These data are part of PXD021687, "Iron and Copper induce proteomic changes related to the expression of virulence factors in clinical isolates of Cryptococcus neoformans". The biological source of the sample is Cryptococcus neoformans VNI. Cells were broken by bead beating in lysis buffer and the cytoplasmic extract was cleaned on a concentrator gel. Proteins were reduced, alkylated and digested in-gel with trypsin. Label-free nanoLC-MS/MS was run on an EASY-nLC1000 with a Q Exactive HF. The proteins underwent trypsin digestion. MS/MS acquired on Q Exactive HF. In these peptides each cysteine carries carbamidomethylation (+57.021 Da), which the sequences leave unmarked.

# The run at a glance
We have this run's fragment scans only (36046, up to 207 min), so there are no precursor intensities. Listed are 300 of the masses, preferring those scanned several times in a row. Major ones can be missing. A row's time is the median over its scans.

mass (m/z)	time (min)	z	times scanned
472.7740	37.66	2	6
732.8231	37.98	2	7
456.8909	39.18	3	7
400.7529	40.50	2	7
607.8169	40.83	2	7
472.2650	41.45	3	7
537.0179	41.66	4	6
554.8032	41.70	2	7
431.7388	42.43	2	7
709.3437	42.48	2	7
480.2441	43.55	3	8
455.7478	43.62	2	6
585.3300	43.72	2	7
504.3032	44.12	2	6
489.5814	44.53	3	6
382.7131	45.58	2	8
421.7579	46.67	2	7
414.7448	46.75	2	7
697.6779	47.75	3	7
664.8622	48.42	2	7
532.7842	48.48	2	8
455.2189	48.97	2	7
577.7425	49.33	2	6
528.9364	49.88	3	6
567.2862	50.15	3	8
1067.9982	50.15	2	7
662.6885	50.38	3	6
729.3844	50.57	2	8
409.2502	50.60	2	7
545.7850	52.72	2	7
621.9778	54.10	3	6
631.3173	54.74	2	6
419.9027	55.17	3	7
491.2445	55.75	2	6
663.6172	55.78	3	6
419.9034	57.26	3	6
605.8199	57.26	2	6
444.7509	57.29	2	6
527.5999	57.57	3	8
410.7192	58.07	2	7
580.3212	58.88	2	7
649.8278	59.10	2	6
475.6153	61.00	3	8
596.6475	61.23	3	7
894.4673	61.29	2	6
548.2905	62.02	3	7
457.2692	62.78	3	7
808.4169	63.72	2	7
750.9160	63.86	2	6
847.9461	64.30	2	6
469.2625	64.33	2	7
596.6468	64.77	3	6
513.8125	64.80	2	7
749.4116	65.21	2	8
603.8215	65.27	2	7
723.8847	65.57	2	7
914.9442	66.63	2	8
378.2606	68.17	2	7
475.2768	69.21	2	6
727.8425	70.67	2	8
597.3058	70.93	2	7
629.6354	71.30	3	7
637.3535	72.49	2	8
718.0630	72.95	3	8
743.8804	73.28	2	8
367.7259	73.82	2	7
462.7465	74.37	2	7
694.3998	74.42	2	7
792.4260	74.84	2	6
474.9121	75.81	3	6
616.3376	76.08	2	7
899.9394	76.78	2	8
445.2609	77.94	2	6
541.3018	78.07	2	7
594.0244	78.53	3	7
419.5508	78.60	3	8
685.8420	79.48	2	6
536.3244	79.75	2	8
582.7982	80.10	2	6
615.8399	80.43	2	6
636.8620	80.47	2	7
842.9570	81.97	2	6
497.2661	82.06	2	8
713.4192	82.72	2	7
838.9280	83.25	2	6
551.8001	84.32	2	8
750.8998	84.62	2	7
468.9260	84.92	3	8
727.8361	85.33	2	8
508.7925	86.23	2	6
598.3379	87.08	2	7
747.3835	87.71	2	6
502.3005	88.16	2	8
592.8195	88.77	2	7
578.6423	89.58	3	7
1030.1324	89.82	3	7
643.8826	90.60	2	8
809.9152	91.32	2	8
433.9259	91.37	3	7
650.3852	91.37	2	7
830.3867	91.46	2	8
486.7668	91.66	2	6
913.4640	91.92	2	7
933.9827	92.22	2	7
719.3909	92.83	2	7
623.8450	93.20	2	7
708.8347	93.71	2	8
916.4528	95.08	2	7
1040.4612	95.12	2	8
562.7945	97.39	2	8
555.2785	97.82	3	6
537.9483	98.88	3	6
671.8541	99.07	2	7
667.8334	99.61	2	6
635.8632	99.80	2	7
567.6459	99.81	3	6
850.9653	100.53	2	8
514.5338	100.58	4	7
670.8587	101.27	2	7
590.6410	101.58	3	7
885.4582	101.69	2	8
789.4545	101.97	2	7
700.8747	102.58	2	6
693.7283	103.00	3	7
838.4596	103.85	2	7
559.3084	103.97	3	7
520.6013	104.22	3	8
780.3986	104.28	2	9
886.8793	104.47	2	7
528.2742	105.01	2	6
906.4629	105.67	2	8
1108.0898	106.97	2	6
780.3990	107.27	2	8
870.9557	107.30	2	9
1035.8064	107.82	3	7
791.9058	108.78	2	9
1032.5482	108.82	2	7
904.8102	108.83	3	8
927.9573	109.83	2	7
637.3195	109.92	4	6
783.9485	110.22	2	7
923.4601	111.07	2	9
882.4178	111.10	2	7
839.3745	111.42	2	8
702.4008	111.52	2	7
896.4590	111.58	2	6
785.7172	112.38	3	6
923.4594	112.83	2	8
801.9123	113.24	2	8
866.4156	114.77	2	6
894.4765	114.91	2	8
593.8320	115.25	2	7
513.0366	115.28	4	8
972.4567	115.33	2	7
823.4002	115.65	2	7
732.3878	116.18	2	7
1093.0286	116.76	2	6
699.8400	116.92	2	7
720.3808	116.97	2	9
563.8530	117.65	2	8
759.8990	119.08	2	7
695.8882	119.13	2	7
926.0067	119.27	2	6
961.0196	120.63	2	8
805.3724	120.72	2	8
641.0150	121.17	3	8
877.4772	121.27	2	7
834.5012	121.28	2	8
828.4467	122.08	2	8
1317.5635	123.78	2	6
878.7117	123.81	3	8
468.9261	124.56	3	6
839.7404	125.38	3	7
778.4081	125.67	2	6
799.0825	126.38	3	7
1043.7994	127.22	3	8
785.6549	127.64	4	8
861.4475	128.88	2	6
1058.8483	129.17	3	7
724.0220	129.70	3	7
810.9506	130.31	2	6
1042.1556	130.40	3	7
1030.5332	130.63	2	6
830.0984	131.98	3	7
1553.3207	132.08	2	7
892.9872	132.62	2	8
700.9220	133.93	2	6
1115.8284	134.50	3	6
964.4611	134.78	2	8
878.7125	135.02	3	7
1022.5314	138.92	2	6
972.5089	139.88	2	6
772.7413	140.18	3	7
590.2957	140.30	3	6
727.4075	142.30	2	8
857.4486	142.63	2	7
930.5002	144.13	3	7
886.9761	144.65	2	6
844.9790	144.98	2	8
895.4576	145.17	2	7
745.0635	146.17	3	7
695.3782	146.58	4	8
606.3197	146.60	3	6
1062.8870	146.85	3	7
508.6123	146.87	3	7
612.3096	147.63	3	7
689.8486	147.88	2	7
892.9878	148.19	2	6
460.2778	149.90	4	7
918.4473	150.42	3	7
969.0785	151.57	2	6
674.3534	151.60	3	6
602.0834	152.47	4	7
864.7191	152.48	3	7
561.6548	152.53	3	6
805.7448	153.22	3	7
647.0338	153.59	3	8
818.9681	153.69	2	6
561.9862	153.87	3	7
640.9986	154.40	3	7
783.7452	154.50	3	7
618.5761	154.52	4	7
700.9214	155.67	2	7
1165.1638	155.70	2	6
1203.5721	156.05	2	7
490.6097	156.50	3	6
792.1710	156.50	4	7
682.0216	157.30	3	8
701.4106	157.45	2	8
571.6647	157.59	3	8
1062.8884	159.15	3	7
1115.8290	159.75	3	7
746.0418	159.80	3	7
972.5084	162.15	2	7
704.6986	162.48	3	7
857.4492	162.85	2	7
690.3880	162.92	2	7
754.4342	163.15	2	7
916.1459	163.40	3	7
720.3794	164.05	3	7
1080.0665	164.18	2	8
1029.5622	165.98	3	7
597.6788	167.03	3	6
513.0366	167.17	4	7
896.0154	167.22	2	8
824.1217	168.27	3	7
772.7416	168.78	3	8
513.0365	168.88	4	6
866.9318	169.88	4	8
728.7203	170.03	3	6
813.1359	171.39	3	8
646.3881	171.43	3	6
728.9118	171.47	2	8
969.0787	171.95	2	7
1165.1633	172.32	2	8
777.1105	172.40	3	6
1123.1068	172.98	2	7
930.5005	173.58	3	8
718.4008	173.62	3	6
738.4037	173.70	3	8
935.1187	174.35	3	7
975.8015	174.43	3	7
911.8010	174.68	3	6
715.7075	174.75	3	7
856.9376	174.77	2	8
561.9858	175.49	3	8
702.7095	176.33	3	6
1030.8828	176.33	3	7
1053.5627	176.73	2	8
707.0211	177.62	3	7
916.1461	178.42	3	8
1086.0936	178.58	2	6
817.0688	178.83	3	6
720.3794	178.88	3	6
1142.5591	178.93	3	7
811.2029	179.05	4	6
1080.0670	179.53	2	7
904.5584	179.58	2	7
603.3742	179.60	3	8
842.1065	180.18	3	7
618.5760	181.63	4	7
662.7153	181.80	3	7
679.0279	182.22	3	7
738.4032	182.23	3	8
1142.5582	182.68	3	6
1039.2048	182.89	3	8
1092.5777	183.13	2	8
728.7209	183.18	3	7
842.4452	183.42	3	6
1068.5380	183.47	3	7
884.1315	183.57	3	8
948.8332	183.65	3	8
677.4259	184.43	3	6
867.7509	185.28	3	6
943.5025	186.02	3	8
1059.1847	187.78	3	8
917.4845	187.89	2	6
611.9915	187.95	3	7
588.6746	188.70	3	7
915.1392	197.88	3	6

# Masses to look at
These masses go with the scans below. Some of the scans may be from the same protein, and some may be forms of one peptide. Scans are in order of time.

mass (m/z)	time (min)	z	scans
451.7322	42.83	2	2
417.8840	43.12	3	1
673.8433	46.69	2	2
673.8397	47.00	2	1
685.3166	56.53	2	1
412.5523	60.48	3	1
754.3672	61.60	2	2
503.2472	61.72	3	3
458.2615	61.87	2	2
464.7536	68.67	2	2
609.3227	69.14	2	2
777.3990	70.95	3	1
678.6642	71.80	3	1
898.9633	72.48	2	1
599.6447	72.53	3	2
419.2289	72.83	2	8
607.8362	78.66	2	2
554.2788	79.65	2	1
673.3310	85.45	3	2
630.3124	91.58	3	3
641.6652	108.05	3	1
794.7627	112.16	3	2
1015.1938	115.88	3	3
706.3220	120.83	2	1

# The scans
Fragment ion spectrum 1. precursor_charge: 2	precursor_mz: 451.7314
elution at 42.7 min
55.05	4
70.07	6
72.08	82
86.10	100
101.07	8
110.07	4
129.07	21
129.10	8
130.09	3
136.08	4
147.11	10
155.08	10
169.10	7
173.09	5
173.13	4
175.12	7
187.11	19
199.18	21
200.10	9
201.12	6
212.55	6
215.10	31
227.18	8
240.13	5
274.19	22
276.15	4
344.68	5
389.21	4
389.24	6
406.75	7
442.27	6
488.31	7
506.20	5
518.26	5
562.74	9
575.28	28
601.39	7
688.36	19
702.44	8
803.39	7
Explained peaks: y1 at 175.12, y2 at 274.19, y3 at 389.21, y4 at 518.26, y5 at 575.28, y6 at 688.36, y6++ at 344.68, y7 at 803.39, b2 at 215.10, a2 at 187.11, immonium V at 72.08, immonium L/I at 86.10
Top candidate: VDLGEDVR - firm
Likely also present: AGATLVIEK, 2+, precursor 451.27. Ions: b2 at 129.07, y1 at 147.11, b3 at 200.10, y2 at 276.15, y3 at 389.24, y4 at 488.31, y5 at 601.39, y6 at 702.44

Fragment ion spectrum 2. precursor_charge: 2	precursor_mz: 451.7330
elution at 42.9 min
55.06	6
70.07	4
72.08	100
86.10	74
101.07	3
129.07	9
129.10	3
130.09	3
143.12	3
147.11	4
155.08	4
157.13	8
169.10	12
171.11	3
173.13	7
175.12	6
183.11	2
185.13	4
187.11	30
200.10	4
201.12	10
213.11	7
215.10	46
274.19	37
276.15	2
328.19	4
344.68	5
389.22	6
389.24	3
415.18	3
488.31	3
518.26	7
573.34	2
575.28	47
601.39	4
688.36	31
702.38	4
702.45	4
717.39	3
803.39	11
Same precursor as scan 1 and at about the same time. Recurring here: scan 1's y1, y2, y3, y4, y5, y6, y6++ and y7.
Explained peaks: y1 at 175.12, y2 at 274.19, y3 at 389.22, y4 at 518.26, y5 at 575.28, y6 at 688.36, y6++ at 344.68, y7 at 803.39, b2 at 215.10, b3 at 328.19, a2 at 187.11, internal-LG-CO at 143.12, internal-LG at 171.11, internal-DLGE at 415.18, immonium V at 72.08, immonium L/I at 86.10
Top candidate: VDLGEDVR - firm
Likely also present: AGATLVIEK, 2+, precursor 451.27. Ions: b2 at 129.07, y1 at 147.11, b3 at 200.10, y2 at 276.15, y3 at 389.24, y4 at 488.31, y5 at 601.39

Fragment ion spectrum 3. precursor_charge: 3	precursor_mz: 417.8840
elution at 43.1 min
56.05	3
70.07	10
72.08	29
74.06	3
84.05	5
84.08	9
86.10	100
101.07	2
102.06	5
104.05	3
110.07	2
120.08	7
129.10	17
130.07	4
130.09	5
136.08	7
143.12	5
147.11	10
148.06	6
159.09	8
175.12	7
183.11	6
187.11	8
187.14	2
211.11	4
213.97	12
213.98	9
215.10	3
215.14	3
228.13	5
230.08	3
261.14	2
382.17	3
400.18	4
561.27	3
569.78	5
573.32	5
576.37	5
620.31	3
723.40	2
Explained peaks: y1 at 147.11, y1++ at 74.06, y5 at 576.37, y6 at 723.40, y9++ at 569.78, b2 at 228.13, y1-H2O at 129.10, y1-NH3 at 130.09, y9-NH3++ at 561.27, b2-NH3 at 211.11, internal-TL-CO at 187.14, internal-TL at 215.14, internal-ND at 230.08, immonium K-NH3 at 84.08, immonium L/I at 86.10, immonium M at 104.05, immonium W at 159.09
Top candidate: LNDWM(ox)STLKK - firm

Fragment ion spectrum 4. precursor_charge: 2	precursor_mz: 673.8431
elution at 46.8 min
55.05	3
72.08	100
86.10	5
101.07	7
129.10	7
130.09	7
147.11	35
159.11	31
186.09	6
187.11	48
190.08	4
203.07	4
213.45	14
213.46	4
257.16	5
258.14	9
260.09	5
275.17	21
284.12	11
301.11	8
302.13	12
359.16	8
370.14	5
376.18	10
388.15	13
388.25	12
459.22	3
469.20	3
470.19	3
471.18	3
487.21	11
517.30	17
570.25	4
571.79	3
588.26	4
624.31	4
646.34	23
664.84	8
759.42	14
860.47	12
Explained peaks: y1 at 147.11, y2 at 275.17, y3 at 388.25, y4 at 517.30, y5 at 646.34, y6 at 759.42, y7 at 860.47, y11++ at 624.31, b2 at 187.11, b3 at 302.13, b4 at 359.16, b5 at 487.21, b6 at 588.26, y1-H2O at 129.10, y1-NH3 at 130.09, y2-H2O at 257.16, y2-NH3 at 258.14, y10-H2O++ at 571.79, b3-H2O at 284.12, b5-H2O at 469.20, b5-NH3 at 470.19, b6-H2O at 570.25, a2 at 159.11, a5 at 459.22, precursor-H2O++ at 664.84, internal-GQ at 186.09, internal-SD at 203.07, internal-SDG at 260.09, internal-DGQ at 301.11, internal-SDGQ at 388.15, immonium V at 72.08, immonium L/I at 86.10, immonium Q at 101.07
Top candidate: VSDGQTLEEIQK - firm

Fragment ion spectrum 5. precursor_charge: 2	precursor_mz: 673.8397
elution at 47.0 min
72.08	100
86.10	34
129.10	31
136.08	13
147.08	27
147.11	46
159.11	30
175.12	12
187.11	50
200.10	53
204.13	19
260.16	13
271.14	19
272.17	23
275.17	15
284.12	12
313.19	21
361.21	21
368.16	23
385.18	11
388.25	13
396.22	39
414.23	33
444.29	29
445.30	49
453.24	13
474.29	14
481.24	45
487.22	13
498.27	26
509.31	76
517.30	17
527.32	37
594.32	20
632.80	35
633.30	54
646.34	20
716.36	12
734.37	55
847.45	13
Same precursor as scan 4 and at about the same time. The peaks in common include that scan's b2, b5, y1, y2, y3, y4 and y5.
Explained peaks: y1 at 147.11, y2 at 275.17, y3 at 388.25, y4 at 517.30, y5 at 646.34, b2 at 187.11, b5 at 487.22, y1-H2O at 129.10, b3-H2O at 284.12, a2 at 159.11, immonium V at 72.08, immonium L/I at 86.10
Top candidate: VSDGQTLEEIQK - good

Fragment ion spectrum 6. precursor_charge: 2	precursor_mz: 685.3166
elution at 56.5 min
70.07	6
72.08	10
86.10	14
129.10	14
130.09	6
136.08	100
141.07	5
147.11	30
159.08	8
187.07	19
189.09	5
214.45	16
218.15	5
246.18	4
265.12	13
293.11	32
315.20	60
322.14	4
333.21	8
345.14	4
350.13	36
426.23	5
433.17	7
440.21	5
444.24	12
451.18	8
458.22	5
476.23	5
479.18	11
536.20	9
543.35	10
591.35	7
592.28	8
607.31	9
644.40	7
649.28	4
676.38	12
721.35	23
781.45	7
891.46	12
Explained peaks: y1 at 147.11, y2 at 218.15, y3 at 315.20, y4 at 444.24, y5 at 607.31, y6 at 721.35, y8 at 891.46, y10++ at 592.28, b2 at 187.07, b3 at 350.13, b4 at 479.18, b5 at 536.20, b6 at 649.28, y1-H2O at 129.10, y1-NH3 at 130.09, y4-H2O at 426.23, a2 at 159.08, a3 at 322.14, a4 at 451.18, internal-YE-CO at 265.12, internal-YE at 293.11, immonium P at 70.07, immonium L/I at 86.10, immonium Y at 136.08
Top candidate: ADYEGINYEPAK - firm

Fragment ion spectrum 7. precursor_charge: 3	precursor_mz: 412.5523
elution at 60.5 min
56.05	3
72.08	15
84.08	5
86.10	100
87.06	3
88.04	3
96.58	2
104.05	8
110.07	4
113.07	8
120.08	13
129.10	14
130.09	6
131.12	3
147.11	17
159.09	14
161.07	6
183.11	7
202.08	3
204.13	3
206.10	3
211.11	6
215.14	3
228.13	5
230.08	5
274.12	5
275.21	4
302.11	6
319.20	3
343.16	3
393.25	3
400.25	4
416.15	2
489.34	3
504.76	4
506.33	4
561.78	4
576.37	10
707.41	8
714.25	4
Relative to scan 3, the neutral mass is about 16.00 Da lighter. Shared peaks include that scan's b2, y1 and y5. Shifted by that mass, divided by the ion's charge: that scan's y6 to 707.41, y9++ to 561.78.
Explained peaks: y1 at 147.11, y2 at 275.21, y4 at 489.34, y5 at 576.37, y6 at 707.41, y8++ at 504.76, y9++ at 561.78, b2 at 228.13, b3 at 343.16, y1-H2O at 129.10, y1-NH3 at 130.09, b2-NH3 at 211.11, internal-ND-CO at 202.08, internal-TL at 215.14, internal-ND at 230.08, internal-DW-CO at 274.12, internal-DW at 302.11, internal-NDW at 416.15, immonium K-NH3 at 84.08, immonium L/I at 86.10, immonium N at 87.06, immonium D at 88.04, immonium M at 104.05, immonium W at 159.09
Top candidate: LNDWMSTLKK - firm

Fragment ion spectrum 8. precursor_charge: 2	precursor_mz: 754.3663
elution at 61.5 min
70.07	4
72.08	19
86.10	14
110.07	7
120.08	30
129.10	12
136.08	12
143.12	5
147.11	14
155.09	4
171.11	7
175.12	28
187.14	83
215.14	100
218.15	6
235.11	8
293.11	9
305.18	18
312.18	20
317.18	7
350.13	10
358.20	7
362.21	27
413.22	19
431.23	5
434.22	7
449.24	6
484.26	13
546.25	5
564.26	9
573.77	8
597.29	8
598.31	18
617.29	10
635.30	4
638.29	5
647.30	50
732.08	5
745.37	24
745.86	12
Explained peaks: y1 at 175.12, y2 at 312.18, y3 at 413.22, y4 at 484.26, y5 at 598.31, y6 at 745.37, y10++ at 573.77, y11++ at 647.30, b2 at 215.14, b3 at 362.21, b4 at 449.24, b5 at 564.26, b6 at 635.30, y11-H2O++ at 638.29, b4-H2O at 431.23, b5-H2O at 546.25, b6-H2O at 617.29, a2 at 187.14, precursor-NH3++ at 745.86, internal-FS at 235.11, internal-FSD at 350.13, immonium L/I at 86.10, immonium H at 110.07, immonium F at 120.08
Top candidate: TLFSDAQFNATHR - firm

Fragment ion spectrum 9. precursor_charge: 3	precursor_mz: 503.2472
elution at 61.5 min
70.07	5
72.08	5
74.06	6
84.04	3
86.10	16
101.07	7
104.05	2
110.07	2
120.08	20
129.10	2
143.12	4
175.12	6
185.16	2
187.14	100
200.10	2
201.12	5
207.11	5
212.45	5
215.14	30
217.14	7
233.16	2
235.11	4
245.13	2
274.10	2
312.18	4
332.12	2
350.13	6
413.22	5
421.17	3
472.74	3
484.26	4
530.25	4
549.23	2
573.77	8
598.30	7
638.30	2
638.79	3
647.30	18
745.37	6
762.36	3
Same neutral mass as scan 8, at another charge and at about the same time. The peaks in common include scan 8's y1, y2, y3, y4, y5, y6, y10++ and y11++.
Explained peaks: y1 at 175.12, y2 at 312.18, y3 at 413.22, y4 at 484.26, y5 at 598.30, y6 at 745.37, y8++ at 472.74, y9++ at 530.25, y10++ at 573.77, y11++ at 647.30, b2 at 215.14, y11-H2O++ at 638.30, y11-NH3++ at 638.79, a1 at 74.06, a2 at 187.14, internal-AQ at 200.10, internal-FS-CO at 207.11, internal-FS at 235.11, internal-SDA at 274.10, internal-FSD-H2O at 332.12, internal-FSD at 350.13, internal-FSDA at 421.17, immonium Q-NH3 at 84.04, immonium L/I at 86.10, immonium Q at 101.07, immonium H at 110.07, immonium F at 120.08
Top candidate: TLFSDAQFNATHR - firm

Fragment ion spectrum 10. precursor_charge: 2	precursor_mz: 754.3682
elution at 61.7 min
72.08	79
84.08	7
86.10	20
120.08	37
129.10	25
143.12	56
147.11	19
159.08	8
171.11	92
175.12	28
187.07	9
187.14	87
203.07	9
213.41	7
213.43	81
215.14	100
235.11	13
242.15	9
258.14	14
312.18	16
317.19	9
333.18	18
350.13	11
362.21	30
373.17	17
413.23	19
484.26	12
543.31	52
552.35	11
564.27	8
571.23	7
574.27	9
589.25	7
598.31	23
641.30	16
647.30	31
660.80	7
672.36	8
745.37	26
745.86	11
The same neutral mass as scan 9, at another charge and at about the same time. Shared peaks include that scan's b2, y1, y2, y3, y4, y5, y6 and y11++.
Explained peaks: y1 at 175.12, y2 at 312.18, y3 at 413.23, y4 at 484.26, y5 at 598.31, y6 at 745.37, y11++ at 647.30, b2 at 215.14, b3 at 362.21, b5 at 564.27, a2 at 187.14, precursor-NH3++ at 745.86, internal-DA-CO at 159.08, internal-DA at 187.07, internal-SD at 203.07, internal-FS at 235.11, internal-FSD at 350.13, immonium L/I at 86.10, immonium F at 120.08
Top candidate: TLFSDAQFNATHR - firm

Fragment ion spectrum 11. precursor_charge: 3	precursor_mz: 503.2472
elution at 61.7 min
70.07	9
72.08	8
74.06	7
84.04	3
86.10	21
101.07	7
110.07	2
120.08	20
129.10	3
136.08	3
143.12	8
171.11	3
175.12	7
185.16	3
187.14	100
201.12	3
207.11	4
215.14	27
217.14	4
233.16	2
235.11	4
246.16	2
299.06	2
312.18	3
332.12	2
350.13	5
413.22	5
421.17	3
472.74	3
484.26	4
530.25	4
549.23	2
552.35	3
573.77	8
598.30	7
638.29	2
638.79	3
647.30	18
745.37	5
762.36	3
The same precursor as scan 9 and at about the same time. Recurring here: scan 9's y3, y4, y5, y6, y8++, y9++, y10++ and y11++.
Explained peaks: y1 at 175.12, y2 at 312.18, y3 at 413.22, y4 at 484.26, y5 at 598.30, y6 at 745.37, y8++ at 472.74, y9++ at 530.25, y10++ at 573.77, y11++ at 647.30, b2 at 215.14, y11-H2O++ at 638.29, y11-NH3++ at 638.79, a1 at 74.06, a2 at 187.14, internal-FS-CO at 207.11, internal-FS at 235.11, internal-FSD-H2O at 332.12, internal-FSD at 350.13, internal-FSDA at 421.17, immonium Q-NH3 at 84.04, immonium L/I at 86.10, immonium Q at 101.07, immonium H at 110.07, immonium F at 120.08
Top candidate: TLFSDAQFNATHR - firm

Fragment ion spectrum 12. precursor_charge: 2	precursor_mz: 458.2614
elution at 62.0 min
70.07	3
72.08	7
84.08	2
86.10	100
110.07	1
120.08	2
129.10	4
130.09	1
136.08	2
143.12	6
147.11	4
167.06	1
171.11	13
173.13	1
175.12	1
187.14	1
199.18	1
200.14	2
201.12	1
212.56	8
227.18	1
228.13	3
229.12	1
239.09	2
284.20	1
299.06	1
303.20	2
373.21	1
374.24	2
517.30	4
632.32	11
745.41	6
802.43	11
Explained peaks: y1 at 147.11, y5 at 632.32, y6 at 745.41, y6++ at 373.21, y7 at 802.43, b2 at 171.11, b3 at 284.20, y1-H2O at 129.10, y1-NH3 at 130.09, a2 at 143.12, immonium K-NH3 at 84.08, immonium L/I at 86.10
Top candidate: LGLQIEDK - fair

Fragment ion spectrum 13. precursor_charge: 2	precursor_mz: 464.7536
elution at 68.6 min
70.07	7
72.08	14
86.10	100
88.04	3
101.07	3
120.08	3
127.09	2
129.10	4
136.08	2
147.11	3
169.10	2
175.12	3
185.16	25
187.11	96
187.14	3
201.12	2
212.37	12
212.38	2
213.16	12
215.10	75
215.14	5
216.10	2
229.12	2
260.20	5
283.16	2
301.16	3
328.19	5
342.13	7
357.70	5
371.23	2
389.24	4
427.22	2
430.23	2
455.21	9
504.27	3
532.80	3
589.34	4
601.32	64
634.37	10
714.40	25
Explained peaks: y1 at 147.11, y2 at 260.20, y3 at 389.24, y4 at 504.27, y5 at 601.32, y5++ at 301.16, y6 at 714.40, y6++ at 357.70, b2 at 215.10, b3 at 328.19, y1-H2O at 129.10, y3-H2O at 371.23, a1 at 88.04, a2 at 187.11, internal-VL-CO at 185.16, internal-VL at 213.16, internal-PDE at 342.13, internal-LPDE at 455.21, immonium P at 70.07, immonium V at 72.08, immonium L/I at 86.10
Top candidate: DVLPDELK - firm

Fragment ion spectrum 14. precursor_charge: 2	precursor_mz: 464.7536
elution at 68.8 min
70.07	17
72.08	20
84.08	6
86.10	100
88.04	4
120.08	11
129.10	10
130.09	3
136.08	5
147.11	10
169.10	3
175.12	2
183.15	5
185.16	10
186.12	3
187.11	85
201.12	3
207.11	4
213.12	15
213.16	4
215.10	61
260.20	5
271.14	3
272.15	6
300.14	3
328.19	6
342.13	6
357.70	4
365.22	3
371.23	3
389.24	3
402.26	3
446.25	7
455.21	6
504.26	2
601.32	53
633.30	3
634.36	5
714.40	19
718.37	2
The same precursor as scan 13 and at about the same time. Shared peaks include that scan's b3, y1, y2, y3, y4, y5, y6 and y6++.
Explained peaks: y1 at 147.11, y2 at 260.20, y3 at 389.24, y4 at 504.26, y5 at 601.32, y6 at 714.40, y6++ at 357.70, b2 at 215.10, b3 at 328.19, y1-H2O at 129.10, y1-NH3 at 130.09, y3-H2O at 371.23, a1 at 88.04, a2 at 187.11, internal-VL-CO at 185.16, internal-VL at 213.16, internal-PDE at 342.13, internal-LPDE at 455.21, immonium P at 70.07, immonium V at 72.08, immonium K-NH3 at 84.08, immonium L/I at 86.10
Top candidate: DVLPDELK - firm

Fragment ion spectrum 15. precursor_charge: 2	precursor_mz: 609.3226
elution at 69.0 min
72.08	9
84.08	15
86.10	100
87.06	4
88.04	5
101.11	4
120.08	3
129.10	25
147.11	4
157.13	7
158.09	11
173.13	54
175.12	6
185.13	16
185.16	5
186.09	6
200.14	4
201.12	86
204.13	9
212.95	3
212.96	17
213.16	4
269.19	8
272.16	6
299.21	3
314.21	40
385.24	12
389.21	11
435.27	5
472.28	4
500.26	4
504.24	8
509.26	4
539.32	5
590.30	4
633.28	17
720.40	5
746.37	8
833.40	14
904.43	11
Explained peaks: y1 at 147.11, y2 at 204.13, y4 at 389.21, y5 at 504.24, y6 at 633.28, y7 at 746.37, y8 at 833.40, y9 at 904.43, y10++ at 509.26, b2 at 201.12, b3 at 314.21, b4 at 385.24, b5 at 472.28, y1-H2O at 129.10, y10-H2O++ at 500.26, a2 at 173.13, internal-IA-CO at 157.13, internal-GQ-CO at 158.09, internal-IA at 185.13, internal-GQ at 186.09, internal-IAS at 272.16, immonium K-NH3 at 84.08, immonium L/I at 86.10, immonium D at 88.04, immonium K at 101.11
Top candidate: SLIASLEDGQGK - firm

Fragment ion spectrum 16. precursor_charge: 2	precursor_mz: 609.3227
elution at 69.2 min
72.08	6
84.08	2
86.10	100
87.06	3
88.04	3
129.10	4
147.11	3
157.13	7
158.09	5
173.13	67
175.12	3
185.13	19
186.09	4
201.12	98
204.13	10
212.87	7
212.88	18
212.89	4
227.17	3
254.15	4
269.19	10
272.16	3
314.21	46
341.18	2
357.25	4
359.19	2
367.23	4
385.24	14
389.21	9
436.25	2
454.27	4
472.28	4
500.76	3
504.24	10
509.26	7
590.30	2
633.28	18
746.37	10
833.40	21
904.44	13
Same precursor as scan 15 and at about the same time. The peaks in common include that scan's y2, y4, y5, y6, y7, y8, y9 and y10++.
Explained peaks: y1 at 147.11, y2 at 204.13, y4 at 389.21, y5 at 504.24, y6 at 633.28, y7 at 746.37, y8 at 833.40, y9 at 904.44, y10++ at 509.26, b2 at 201.12, b3 at 314.21, b4 at 385.24, b5 at 472.28, y1-H2O at 129.10, b4-H2O at 367.23, b5-H2O at 454.27, a2 at 173.13, a4 at 357.25, internal-IA-CO at 157.13, internal-GQ-CO at 158.09, internal-IA at 185.13, internal-GQ at 186.09, internal-LI at 227.17, internal-IAS-H2O at 254.15, internal-IAS at 272.16, immonium K-NH3 at 84.08, immonium L/I at 86.10, immonium D at 88.04
Top candidate: SLIASLEDGQGK - firm

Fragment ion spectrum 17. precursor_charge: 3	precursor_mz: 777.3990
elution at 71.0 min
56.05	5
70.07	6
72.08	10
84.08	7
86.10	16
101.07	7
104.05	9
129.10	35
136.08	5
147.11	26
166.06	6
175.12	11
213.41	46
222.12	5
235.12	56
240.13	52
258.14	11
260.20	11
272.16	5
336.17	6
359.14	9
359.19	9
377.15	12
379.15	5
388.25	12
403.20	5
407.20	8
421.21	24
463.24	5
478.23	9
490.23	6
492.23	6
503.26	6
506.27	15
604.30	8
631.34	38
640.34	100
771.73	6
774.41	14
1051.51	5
Explained peaks: y1 at 175.12, y4 at 503.26, y5 at 604.30, y7 at 774.41, y12++ at 640.34, b2 at 258.14, b3 at 421.21, b4 at 478.23, b9 at 1051.51, y12-H2O++ at 631.34, b2-H2O at 240.13, b3-H2O at 403.20, precursor-NH3+++ at 771.73, internal-PH at 235.12, internal-TAV at 272.16, internal-PHT at 336.17, internal-PHTA at 407.20, internal-PHTAV at 506.27, immonium P at 70.07, immonium V at 72.08, immonium K-NH3 at 84.08, immonium L/I at 86.10, immonium Q at 101.07, immonium Y at 136.08
Top candidate: EKYGPYVVDPHTAVGLTAQER - good

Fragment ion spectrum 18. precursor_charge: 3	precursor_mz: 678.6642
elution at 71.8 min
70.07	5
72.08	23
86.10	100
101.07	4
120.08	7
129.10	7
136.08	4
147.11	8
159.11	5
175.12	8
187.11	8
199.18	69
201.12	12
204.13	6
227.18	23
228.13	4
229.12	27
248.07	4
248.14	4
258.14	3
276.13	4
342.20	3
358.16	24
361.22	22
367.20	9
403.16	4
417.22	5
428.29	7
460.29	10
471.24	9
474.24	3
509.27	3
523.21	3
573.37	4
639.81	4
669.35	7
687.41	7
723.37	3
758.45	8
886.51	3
Explained peaks: y1 at 147.11, y2 at 204.13, y3 at 367.20, y6 at 723.37, b2 at 227.18, b3 at 342.20, y1-H2O at 129.10, y2-NH3 at 187.11, a2 at 199.18, internal-LD-CO at 201.12, internal-NI at 228.13, internal-LD at 229.12, immonium V at 72.08, immonium L/I at 86.10, immonium Q at 101.07, immonium Y at 136.08
Top candidate: LLDQCHAM(ox)GGLVNIEYGK - good

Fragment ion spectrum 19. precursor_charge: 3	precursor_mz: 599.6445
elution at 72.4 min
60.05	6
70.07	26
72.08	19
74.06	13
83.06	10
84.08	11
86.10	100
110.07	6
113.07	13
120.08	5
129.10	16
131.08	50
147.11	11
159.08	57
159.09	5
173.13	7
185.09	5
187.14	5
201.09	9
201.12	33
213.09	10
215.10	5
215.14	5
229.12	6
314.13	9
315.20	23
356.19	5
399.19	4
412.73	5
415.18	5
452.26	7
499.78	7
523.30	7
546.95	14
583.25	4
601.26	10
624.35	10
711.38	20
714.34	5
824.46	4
Explained peaks: y1 at 147.11, y1++ at 74.06, y3 at 315.20, y4 at 452.26, y5 at 523.30, y6 at 624.35, y7 at 711.38, y7++ at 356.19, y8 at 824.46, y8++ at 412.73, y15+++ at 546.95, b2 at 159.08, y1-H2O at 129.10, y2-NH3 at 201.12, a2 at 131.08, internal-SP at 185.09, internal-IT-CO at 187.14, internal-PD at 213.09, internal-IT at 215.14, internal-PDT at 314.13, internal-PDTT at 415.18, internal-PDTTW at 601.26, internal-PDTTWI at 714.34, immonium S at 60.05, immonium P at 70.07, immonium K-NH3 at 84.08, immonium L/I at 86.10, immonium H at 110.07, immonium W at 159.09
Top candidate: ASPDTTWITLSTAHPAK - firm

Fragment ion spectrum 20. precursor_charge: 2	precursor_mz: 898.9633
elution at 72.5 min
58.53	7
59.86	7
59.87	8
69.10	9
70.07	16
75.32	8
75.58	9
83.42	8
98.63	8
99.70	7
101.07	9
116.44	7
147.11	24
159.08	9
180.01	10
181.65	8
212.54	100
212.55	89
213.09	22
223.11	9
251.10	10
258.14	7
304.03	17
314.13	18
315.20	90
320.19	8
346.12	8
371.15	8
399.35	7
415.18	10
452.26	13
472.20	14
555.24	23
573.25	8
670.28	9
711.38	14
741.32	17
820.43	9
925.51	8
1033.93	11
Same neutral mass as scan 19, in a different charge state and at about the same time. The peaks in common include scan 19's b2, y1, y3, y4 and y7.
Explained peaks: y1 at 147.11, y3 at 315.20, y4 at 452.26, y7 at 711.38, y9 at 925.51, b2 at 159.08, b4 at 371.15, b5 at 472.20, b6 at 573.25, b6-H2O at 555.24, b7-H2O at 741.32, internal-PDT at 314.13, internal-PDTT at 415.18, immonium P at 70.07
Top candidate: ASPDTTWITLSTAHPAK - firm

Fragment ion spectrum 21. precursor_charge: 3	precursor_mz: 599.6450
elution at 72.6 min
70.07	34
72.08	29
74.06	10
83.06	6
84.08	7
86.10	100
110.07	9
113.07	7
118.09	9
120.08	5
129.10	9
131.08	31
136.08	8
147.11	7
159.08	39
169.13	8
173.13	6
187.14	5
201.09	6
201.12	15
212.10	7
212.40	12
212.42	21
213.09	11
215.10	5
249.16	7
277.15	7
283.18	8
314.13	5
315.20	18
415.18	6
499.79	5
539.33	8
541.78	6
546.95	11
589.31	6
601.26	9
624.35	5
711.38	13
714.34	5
The same neutral mass as scan 20, in a different charge state and at about the same time. The peaks in common include scan 20's b2, y1, y3 and y7.
Explained peaks: y1 at 147.11, y1++ at 74.06, y3 at 315.20, y6 at 624.35, y7 at 711.38, y15+++ at 546.95, b2 at 159.08, y1-H2O at 129.10, y2-NH3 at 201.12, a2 at 131.08, internal-PD at 213.09, internal-PDT at 314.13, internal-PDTT at 415.18, internal-PDTTW at 601.26, internal-PDTTWI at 714.34, immonium P at 70.07, immonium K-NH3 at 84.08, immonium L/I at 86.10, immonium H at 110.07
Top candidate: ASPDTTWITLSTAHPAK - good

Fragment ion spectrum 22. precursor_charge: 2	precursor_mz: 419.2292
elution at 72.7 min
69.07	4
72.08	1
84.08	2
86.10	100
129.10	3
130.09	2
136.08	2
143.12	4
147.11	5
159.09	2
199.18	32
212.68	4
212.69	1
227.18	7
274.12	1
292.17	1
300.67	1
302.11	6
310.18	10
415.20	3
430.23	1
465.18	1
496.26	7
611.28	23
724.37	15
Explained peaks: no ion series assigned
Top candidate: no peptide assigned

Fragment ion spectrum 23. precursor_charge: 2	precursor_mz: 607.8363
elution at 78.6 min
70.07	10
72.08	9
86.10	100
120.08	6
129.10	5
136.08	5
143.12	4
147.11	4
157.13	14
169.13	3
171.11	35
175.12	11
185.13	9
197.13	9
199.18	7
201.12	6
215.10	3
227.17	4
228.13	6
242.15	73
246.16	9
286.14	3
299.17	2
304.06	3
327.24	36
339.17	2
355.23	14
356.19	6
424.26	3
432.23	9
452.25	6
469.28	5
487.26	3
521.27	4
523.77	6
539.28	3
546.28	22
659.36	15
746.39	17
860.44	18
Explained peaks: y1 at 175.12, y2 at 246.16, y3 at 432.23, y4 at 546.28, y5 at 659.36, y6 at 746.39, y7 at 860.44, y8++ at 487.26, b2 at 171.11, b3 at 242.15, b4 at 355.23, b5 at 469.28, b5-NH3 at 452.25, b6-NH3 at 539.28, a2 at 143.12, a4 at 327.24, internal-AI-CO at 157.13, internal-AI at 185.13, internal-SI at 201.12, internal-IN at 228.13, internal-AIN at 299.17, internal-GAIN at 356.19, immonium L/I at 86.10
Top candidate: LGAINSINWAR - firm

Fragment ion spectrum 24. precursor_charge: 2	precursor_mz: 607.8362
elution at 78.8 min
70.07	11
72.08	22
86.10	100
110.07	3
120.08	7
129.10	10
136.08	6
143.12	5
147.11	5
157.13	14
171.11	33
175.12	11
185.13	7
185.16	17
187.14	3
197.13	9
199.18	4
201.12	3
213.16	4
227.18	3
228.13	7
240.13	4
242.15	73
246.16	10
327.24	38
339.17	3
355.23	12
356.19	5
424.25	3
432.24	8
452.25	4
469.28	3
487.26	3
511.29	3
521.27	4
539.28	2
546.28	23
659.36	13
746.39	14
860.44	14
The same precursor as scan 23 and at about the same time. Shared peaks include scan 23's y1, y2, y3, y4, y5, y6, y7 and y8++.
Explained peaks: y1 at 175.12, y2 at 246.16, y3 at 432.24, y4 at 546.28, y5 at 659.36, y6 at 746.39, y7 at 860.44, y8++ at 487.26, b2 at 171.11, b3 at 242.15, b4 at 355.23, b5 at 469.28, b5-NH3 at 452.25, b6-NH3 at 539.28, a2 at 143.12, a4 at 327.24, internal-AI-CO at 157.13, internal-AI at 185.13, internal-SI at 201.12, internal-IN at 228.13, internal-GAIN at 356.19, immonium L/I at 86.10
Top candidate: LGAINSINWAR - firm

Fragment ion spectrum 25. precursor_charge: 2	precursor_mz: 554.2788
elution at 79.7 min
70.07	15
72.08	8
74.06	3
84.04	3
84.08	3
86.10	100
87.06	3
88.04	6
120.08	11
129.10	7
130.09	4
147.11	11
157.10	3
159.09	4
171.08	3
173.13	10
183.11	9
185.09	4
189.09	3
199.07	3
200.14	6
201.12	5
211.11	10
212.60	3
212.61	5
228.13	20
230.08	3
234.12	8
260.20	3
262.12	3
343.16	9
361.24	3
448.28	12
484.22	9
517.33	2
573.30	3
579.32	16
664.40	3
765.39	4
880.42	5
Relative to scan 7, this peptide measures about 128.09 Da lighter. Shared peaks include that scan's b2, b3 and y1. Shifted by that mass: scan 7's y4 to 361.24 (y3 here), y5 to 448.28 (y4 here), y6 to 579.32 (y5 here).
Explained peaks: y1 at 147.11, y2 at 260.20, y3 at 361.24, y4 at 448.28, y5 at 579.32, y6 at 765.39, y7 at 880.42, b2 at 228.13, b3 at 343.16, y1-H2O at 129.10, y1-NH3 at 130.09, b2-NH3 at 211.11, a2 at 200.14, internal-ST-H2O at 171.08, internal-ST at 189.09, internal-ND at 230.08, immonium T at 74.06, immonium K-NH3 at 84.08, immonium L/I at 86.10, immonium N at 87.06, immonium D at 88.04, immonium W at 159.09
Top candidate: LNDWMSTLK - firm

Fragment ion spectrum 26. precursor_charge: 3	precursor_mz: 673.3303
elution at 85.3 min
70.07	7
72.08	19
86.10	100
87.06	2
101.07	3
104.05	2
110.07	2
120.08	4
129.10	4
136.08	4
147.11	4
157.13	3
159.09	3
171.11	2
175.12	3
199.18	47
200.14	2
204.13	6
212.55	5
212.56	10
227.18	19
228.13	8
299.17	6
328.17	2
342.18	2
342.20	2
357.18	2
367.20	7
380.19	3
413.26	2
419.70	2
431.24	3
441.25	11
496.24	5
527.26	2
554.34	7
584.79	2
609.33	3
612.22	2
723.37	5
Relative to scan 18, the neutral mass is about 16.00 Da lighter. The peaks in common include scan 18's b2, b3, y1, y2, y3 and y6.
Explained peaks: y1 at 147.11, y2 at 204.13, y3 at 367.20, y4 at 496.24, y5 at 609.33, y6 at 723.37, b2 at 227.18, b3 at 342.20, b7++ at 419.70, y1-H2O at 129.10, a2 at 199.18, internal-GL at 171.11, internal-NI-CO at 200.14, internal-NI at 228.13, internal-LDQ at 357.18, immonium V at 72.08, immonium L/I at 86.10, immonium N at 87.06, immonium Q at 101.07, immonium M at 104.05, immonium H at 110.07, immonium Y at 136.08
Top candidate: LLDQCHAMGGLVNIEYGK - firm

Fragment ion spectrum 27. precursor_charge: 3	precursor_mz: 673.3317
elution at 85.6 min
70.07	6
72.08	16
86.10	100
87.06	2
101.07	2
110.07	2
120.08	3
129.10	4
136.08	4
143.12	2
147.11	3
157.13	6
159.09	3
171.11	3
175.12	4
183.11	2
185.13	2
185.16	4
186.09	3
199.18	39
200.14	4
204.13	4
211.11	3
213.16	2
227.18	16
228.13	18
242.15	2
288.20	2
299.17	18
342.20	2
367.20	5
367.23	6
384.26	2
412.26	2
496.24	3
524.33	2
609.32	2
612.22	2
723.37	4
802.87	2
Same precursor as scan 26 and at about the same time. The peaks in common include scan 26's b2, b3, y1, y2, y3, y4, y5 and y6.
Explained peaks: y1 at 147.11, y2 at 204.13, y3 at 367.20, y4 at 496.24, y5 at 609.32, y6 at 723.37, b2 at 227.18, b3 at 342.20, y1-H2O at 129.10, a2 at 199.18, internal-GL-CO at 143.12, internal-GL at 171.11, internal-LV-CO at 185.16, internal-NI-CO at 200.14, internal-LV at 213.16, internal-NI at 228.13, immonium V at 72.08, immonium L/I at 86.10, immonium N at 87.06, immonium Q at 101.07, immonium H at 110.07, immonium Y at 136.08
Top candidate: LLDQCHAMGGLVNIEYGK - good

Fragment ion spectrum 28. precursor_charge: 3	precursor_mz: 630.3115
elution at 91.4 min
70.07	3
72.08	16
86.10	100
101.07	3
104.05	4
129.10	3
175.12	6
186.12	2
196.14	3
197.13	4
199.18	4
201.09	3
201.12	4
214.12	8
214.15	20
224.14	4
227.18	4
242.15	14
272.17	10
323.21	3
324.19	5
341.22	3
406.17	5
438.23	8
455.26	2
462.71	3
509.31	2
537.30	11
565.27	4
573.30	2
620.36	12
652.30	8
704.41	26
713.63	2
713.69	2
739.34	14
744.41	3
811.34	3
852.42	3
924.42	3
Explained peaks: y1 at 175.12, y5 at 652.30, y6 at 739.34, y7 at 852.42, b6 at 565.27, b8 at 811.34, b8++ at 406.17, b9 at 924.42, b9++ at 462.71, internal-IL-CO at 199.18, internal-LS at 201.12, internal-IL at 227.18, immonium P at 70.07, immonium L/I at 86.10, immonium M at 104.05
Top candidate: ATHSPAMDILLSSNFER - good

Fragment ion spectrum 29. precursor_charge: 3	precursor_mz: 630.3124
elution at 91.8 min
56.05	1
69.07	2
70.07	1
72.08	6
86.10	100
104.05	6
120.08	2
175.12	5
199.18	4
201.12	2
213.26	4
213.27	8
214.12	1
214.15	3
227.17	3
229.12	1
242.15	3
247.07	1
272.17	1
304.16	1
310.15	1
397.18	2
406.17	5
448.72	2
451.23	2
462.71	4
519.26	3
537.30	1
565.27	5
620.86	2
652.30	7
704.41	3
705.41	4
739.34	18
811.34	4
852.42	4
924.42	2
Same precursor as scan 28 and at about the same time. The peaks in common include that scan's b8, b8++, b9, b9++, y1, y5, y6 and y7.
Explained peaks: y1 at 175.12, y2 at 304.16, y3 at 451.23, y5 at 652.30, y6 at 739.34, y7 at 852.42, b3 at 310.15, b4 at 397.18, b6 at 565.27, b8 at 811.34, b8++ at 406.17, b9 at 924.42, b9++ at 462.71, b10++ at 519.26, internal-IL-CO at 199.18, internal-LS at 201.12, internal-IL at 227.17, internal-DI at 229.12, internal-MD at 247.07, immonium P at 70.07, immonium L/I at 86.10, immonium M at 104.05, immonium F at 120.08
Top candidate: ATHSPAMDILLSSNFER - firm

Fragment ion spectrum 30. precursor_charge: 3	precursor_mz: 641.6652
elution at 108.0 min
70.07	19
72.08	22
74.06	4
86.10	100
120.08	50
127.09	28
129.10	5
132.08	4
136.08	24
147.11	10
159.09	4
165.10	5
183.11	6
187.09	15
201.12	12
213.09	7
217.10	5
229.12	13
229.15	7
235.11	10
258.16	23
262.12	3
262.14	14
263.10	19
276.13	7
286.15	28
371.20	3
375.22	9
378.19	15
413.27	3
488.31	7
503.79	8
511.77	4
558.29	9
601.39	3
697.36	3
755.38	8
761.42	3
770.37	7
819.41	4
Explained peaks: y1 at 147.11, y1++ at 74.06, y3 at 371.20, y6 at 755.38, y6++ at 378.19, y14++ at 819.41, b2 at 286.15, y1-H2O at 129.10, a2 at 258.16, internal-SI-H2O at 183.11, internal-SI at 201.12, internal-PD at 213.09, internal-DI at 229.12, internal-PPYSI at 558.29, immonium P at 70.07, immonium V at 72.08, immonium L/I at 86.10, immonium Y at 136.08, immonium W at 159.09
Top candidate: VWPPYSIPDIPTWHSK - good

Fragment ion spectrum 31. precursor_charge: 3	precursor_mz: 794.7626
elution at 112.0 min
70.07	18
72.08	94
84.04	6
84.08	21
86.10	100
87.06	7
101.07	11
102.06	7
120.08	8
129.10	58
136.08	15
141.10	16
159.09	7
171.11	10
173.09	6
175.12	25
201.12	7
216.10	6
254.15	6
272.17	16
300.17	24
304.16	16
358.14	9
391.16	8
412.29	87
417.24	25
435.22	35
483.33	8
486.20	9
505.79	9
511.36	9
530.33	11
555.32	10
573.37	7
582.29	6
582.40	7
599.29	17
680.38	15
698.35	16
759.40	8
Explained peaks: y1 at 175.12, y2 at 304.16, y3 at 417.24, y4 at 530.33, y6 at 759.40, b4 at 412.29, b9++ at 505.79, b10++ at 555.32, b3-H2O++ at 141.10, internal-LG at 171.11, internal-AT at 173.09, internal-TN at 216.10, internal-PME at 358.14, internal-PMEQ at 486.20, internal-PMEQL at 599.29, internal-PMEQLV at 698.35, immonium P at 70.07, immonium V at 72.08, immonium E-H2O at 84.04, immonium K-NH3 at 84.08, immonium L/I at 86.10, immonium N at 87.06, immonium Q at 101.07, immonium E at 102.06
Top candidate: KLGLPMEQLVVATNENDILER - good

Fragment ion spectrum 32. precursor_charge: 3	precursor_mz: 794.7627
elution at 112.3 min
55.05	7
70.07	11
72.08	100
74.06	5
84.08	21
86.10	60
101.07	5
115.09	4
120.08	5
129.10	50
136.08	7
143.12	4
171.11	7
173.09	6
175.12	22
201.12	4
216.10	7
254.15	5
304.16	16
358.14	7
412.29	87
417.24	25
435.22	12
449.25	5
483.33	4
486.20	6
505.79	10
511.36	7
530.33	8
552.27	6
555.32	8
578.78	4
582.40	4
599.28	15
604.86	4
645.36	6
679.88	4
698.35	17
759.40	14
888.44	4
Same precursor as scan 31 and at about the same time. Recurring here: scan 31's b4, b9++, b10++, y1, y2, y3, y4 and y6.
Explained peaks: y1 at 175.12, y2 at 304.16, y3 at 417.24, y4 at 530.33, y5 at 645.36, y6 at 759.40, y7 at 888.44, y9++ at 552.27, b4 at 412.29, b8++ at 449.25, b9++ at 505.79, b10++ at 555.32, b11++ at 604.86, y10-H2O++ at 578.78, internal-LG-CO at 143.12, internal-LG at 171.11, internal-AT at 173.09, internal-TN at 216.10, internal-PME at 358.14, internal-PMEQ at 486.20, internal-PMEQL at 599.28, internal-PMEQLV at 698.35, immonium P at 70.07, immonium V at 72.08, immonium T at 74.06, immonium K-NH3 at 84.08, immonium L/I at 86.10, immonium Q at 101.07
Top candidate: KLGLPMEQLVVATNENDILER - firm

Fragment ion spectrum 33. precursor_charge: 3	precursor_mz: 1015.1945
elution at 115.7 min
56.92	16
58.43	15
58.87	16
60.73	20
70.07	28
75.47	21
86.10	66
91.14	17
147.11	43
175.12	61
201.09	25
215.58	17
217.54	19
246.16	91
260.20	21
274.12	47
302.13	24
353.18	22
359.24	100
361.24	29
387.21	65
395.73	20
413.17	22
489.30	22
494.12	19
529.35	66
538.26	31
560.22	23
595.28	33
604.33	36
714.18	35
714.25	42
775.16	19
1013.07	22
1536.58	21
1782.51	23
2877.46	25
Explained peaks: y1 at 175.12, y2 at 246.16, y3 at 359.24, y5 at 529.35, b2 at 274.12, b3 at 387.21, internal-PPSA at 353.18, internal-PPSAGQ at 538.26, immonium P at 70.07, immonium L/I at 86.10
Top candidate: ICLIGDAAHAIPPSAGQGASQAIEDAGLLAR - tentative

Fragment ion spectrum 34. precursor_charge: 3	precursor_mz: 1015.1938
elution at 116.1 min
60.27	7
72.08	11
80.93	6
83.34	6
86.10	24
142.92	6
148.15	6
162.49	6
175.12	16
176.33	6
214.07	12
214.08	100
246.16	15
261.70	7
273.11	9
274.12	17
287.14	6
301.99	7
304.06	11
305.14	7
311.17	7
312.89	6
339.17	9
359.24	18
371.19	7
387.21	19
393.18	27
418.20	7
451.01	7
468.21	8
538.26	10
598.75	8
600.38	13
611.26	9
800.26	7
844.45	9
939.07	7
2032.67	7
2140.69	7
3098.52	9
Explained peaks: y1 at 175.12, y2 at 246.16, y3 at 359.24, y6 at 600.38, y8 at 844.45, b2 at 274.12, b3 at 387.21, internal-ASQ at 287.14, internal-PPSAGQ at 538.26, immonium L/I at 86.10
Top candidate: ICLIGDAAHAIPPSAGQGASQAIEDAGLLAR - tentative

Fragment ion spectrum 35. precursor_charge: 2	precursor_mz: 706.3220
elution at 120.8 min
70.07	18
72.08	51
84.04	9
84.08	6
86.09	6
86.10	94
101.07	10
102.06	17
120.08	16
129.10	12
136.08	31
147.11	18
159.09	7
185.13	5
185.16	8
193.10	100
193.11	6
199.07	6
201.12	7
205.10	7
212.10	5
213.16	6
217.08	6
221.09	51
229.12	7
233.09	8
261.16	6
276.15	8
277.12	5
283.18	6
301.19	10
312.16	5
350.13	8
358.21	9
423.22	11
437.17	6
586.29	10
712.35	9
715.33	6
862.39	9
Explained peaks: y1 at 147.11, y2 at 276.15, y3 at 423.22, y4 at 586.29, y5 at 715.33, y6 at 862.39, b2 at 221.09, b3 at 350.13, b4 at 437.17, y1-H2O at 129.10, a2 at 193.10, internal-ES-H2O at 199.07, internal-SL at 201.12, internal-ES at 217.08, internal-LF at 261.16, internal-FE at 277.12, immonium E-H2O at 84.04, immonium K-NH3 at 84.08, immonium L/I at 86.10, immonium E at 102.06, immonium F at 120.08, immonium Y at 136.08
Top candidate: GYESLFEYFEK - firm

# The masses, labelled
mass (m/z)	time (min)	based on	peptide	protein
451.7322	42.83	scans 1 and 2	VDLGEDVR	THR4
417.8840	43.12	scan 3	LNDWM(ox)STLKK	THR4
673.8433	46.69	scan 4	VSDGQTLEEIQK	THR4
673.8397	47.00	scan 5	VSDGQTLEEIQK	THR4
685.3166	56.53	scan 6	ADYEGINYEPAK	Kynurenine 3-monooxygenase (J9VK90)
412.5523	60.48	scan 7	LNDWMSTLKK	THR4
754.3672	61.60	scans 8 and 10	TLFSDAQFNATHR	THR4
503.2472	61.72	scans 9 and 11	TLFSDAQFNATHR	THR4
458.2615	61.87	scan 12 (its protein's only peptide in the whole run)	LGLQIEDK (uncertain)	Sterility protein Ste20 (J9VVD0), if the peptide is right (rests on one peptide)
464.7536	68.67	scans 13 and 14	DVLPDELK	THR4
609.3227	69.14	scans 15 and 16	SLIASLEDGQGK	Kynurenine 3-monooxygenase (J9VK90)
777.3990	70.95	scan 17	EKYGPYVVDPHTAVGLTAQER	THR4
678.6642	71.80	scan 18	LLDQCHAM(ox)GGLVNIEYGK	Kynurenine 3-monooxygenase (J9VK90)
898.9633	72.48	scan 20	ASPDTTWITLSTAHPAK	THR4
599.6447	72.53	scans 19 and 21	ASPDTTWITLSTAHPAK	THR4
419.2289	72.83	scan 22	unassigned	-
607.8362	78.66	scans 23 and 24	LGAINSINWAR	THR4
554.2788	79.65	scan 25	LNDWMSTLK	THR4
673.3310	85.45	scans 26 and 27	LLDQCHAMGGLVNIEYGK	Kynurenine 3-monooxygenase (J9VK90)
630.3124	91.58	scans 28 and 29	ATHSPAMDILLSSNFER	THR4
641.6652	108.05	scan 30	VWPPYSIPDIPTWHSK	Kynurenine 3-monooxygenase (J9VK90)
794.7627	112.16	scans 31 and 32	KLGLPMEQLVVATNENDILER	THR4
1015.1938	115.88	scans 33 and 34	ICLIGDAAHAIPPSAGQGASQAIEDAGLLAR (uncertain)	Kynurenine 3-monooxygenase (J9VK90), if the peptide is right
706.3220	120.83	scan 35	GYESLFEYFEK	Kynurenine 3-monooxygenase (J9VK90)

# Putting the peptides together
- Scans 1, 2, 3, 4, 5, 7, 8, 9, 10, 11, 13, 14, 17, 19, 20, 21, 23, 24, 25, 28, 29, 31 and 32: 11 peptides of Threonine synthase (THR4, J9VI85). These scans cover residues 216-239, 285-305, 344-360, 387-396, 400-407, 419-430, 435-455, 460-476 and 498-505 of its 547 residues.
- Scans 6, 15, 16, 18, 26, 27, 30 and 35: 5 peptides of Kynurenine 3-monooxygenase (CNAG_06785, J9VK90). These scans cover residues 116-133, 261-300 and 343-353 of its 419 residues. Scans 33 and 34 may belong here too.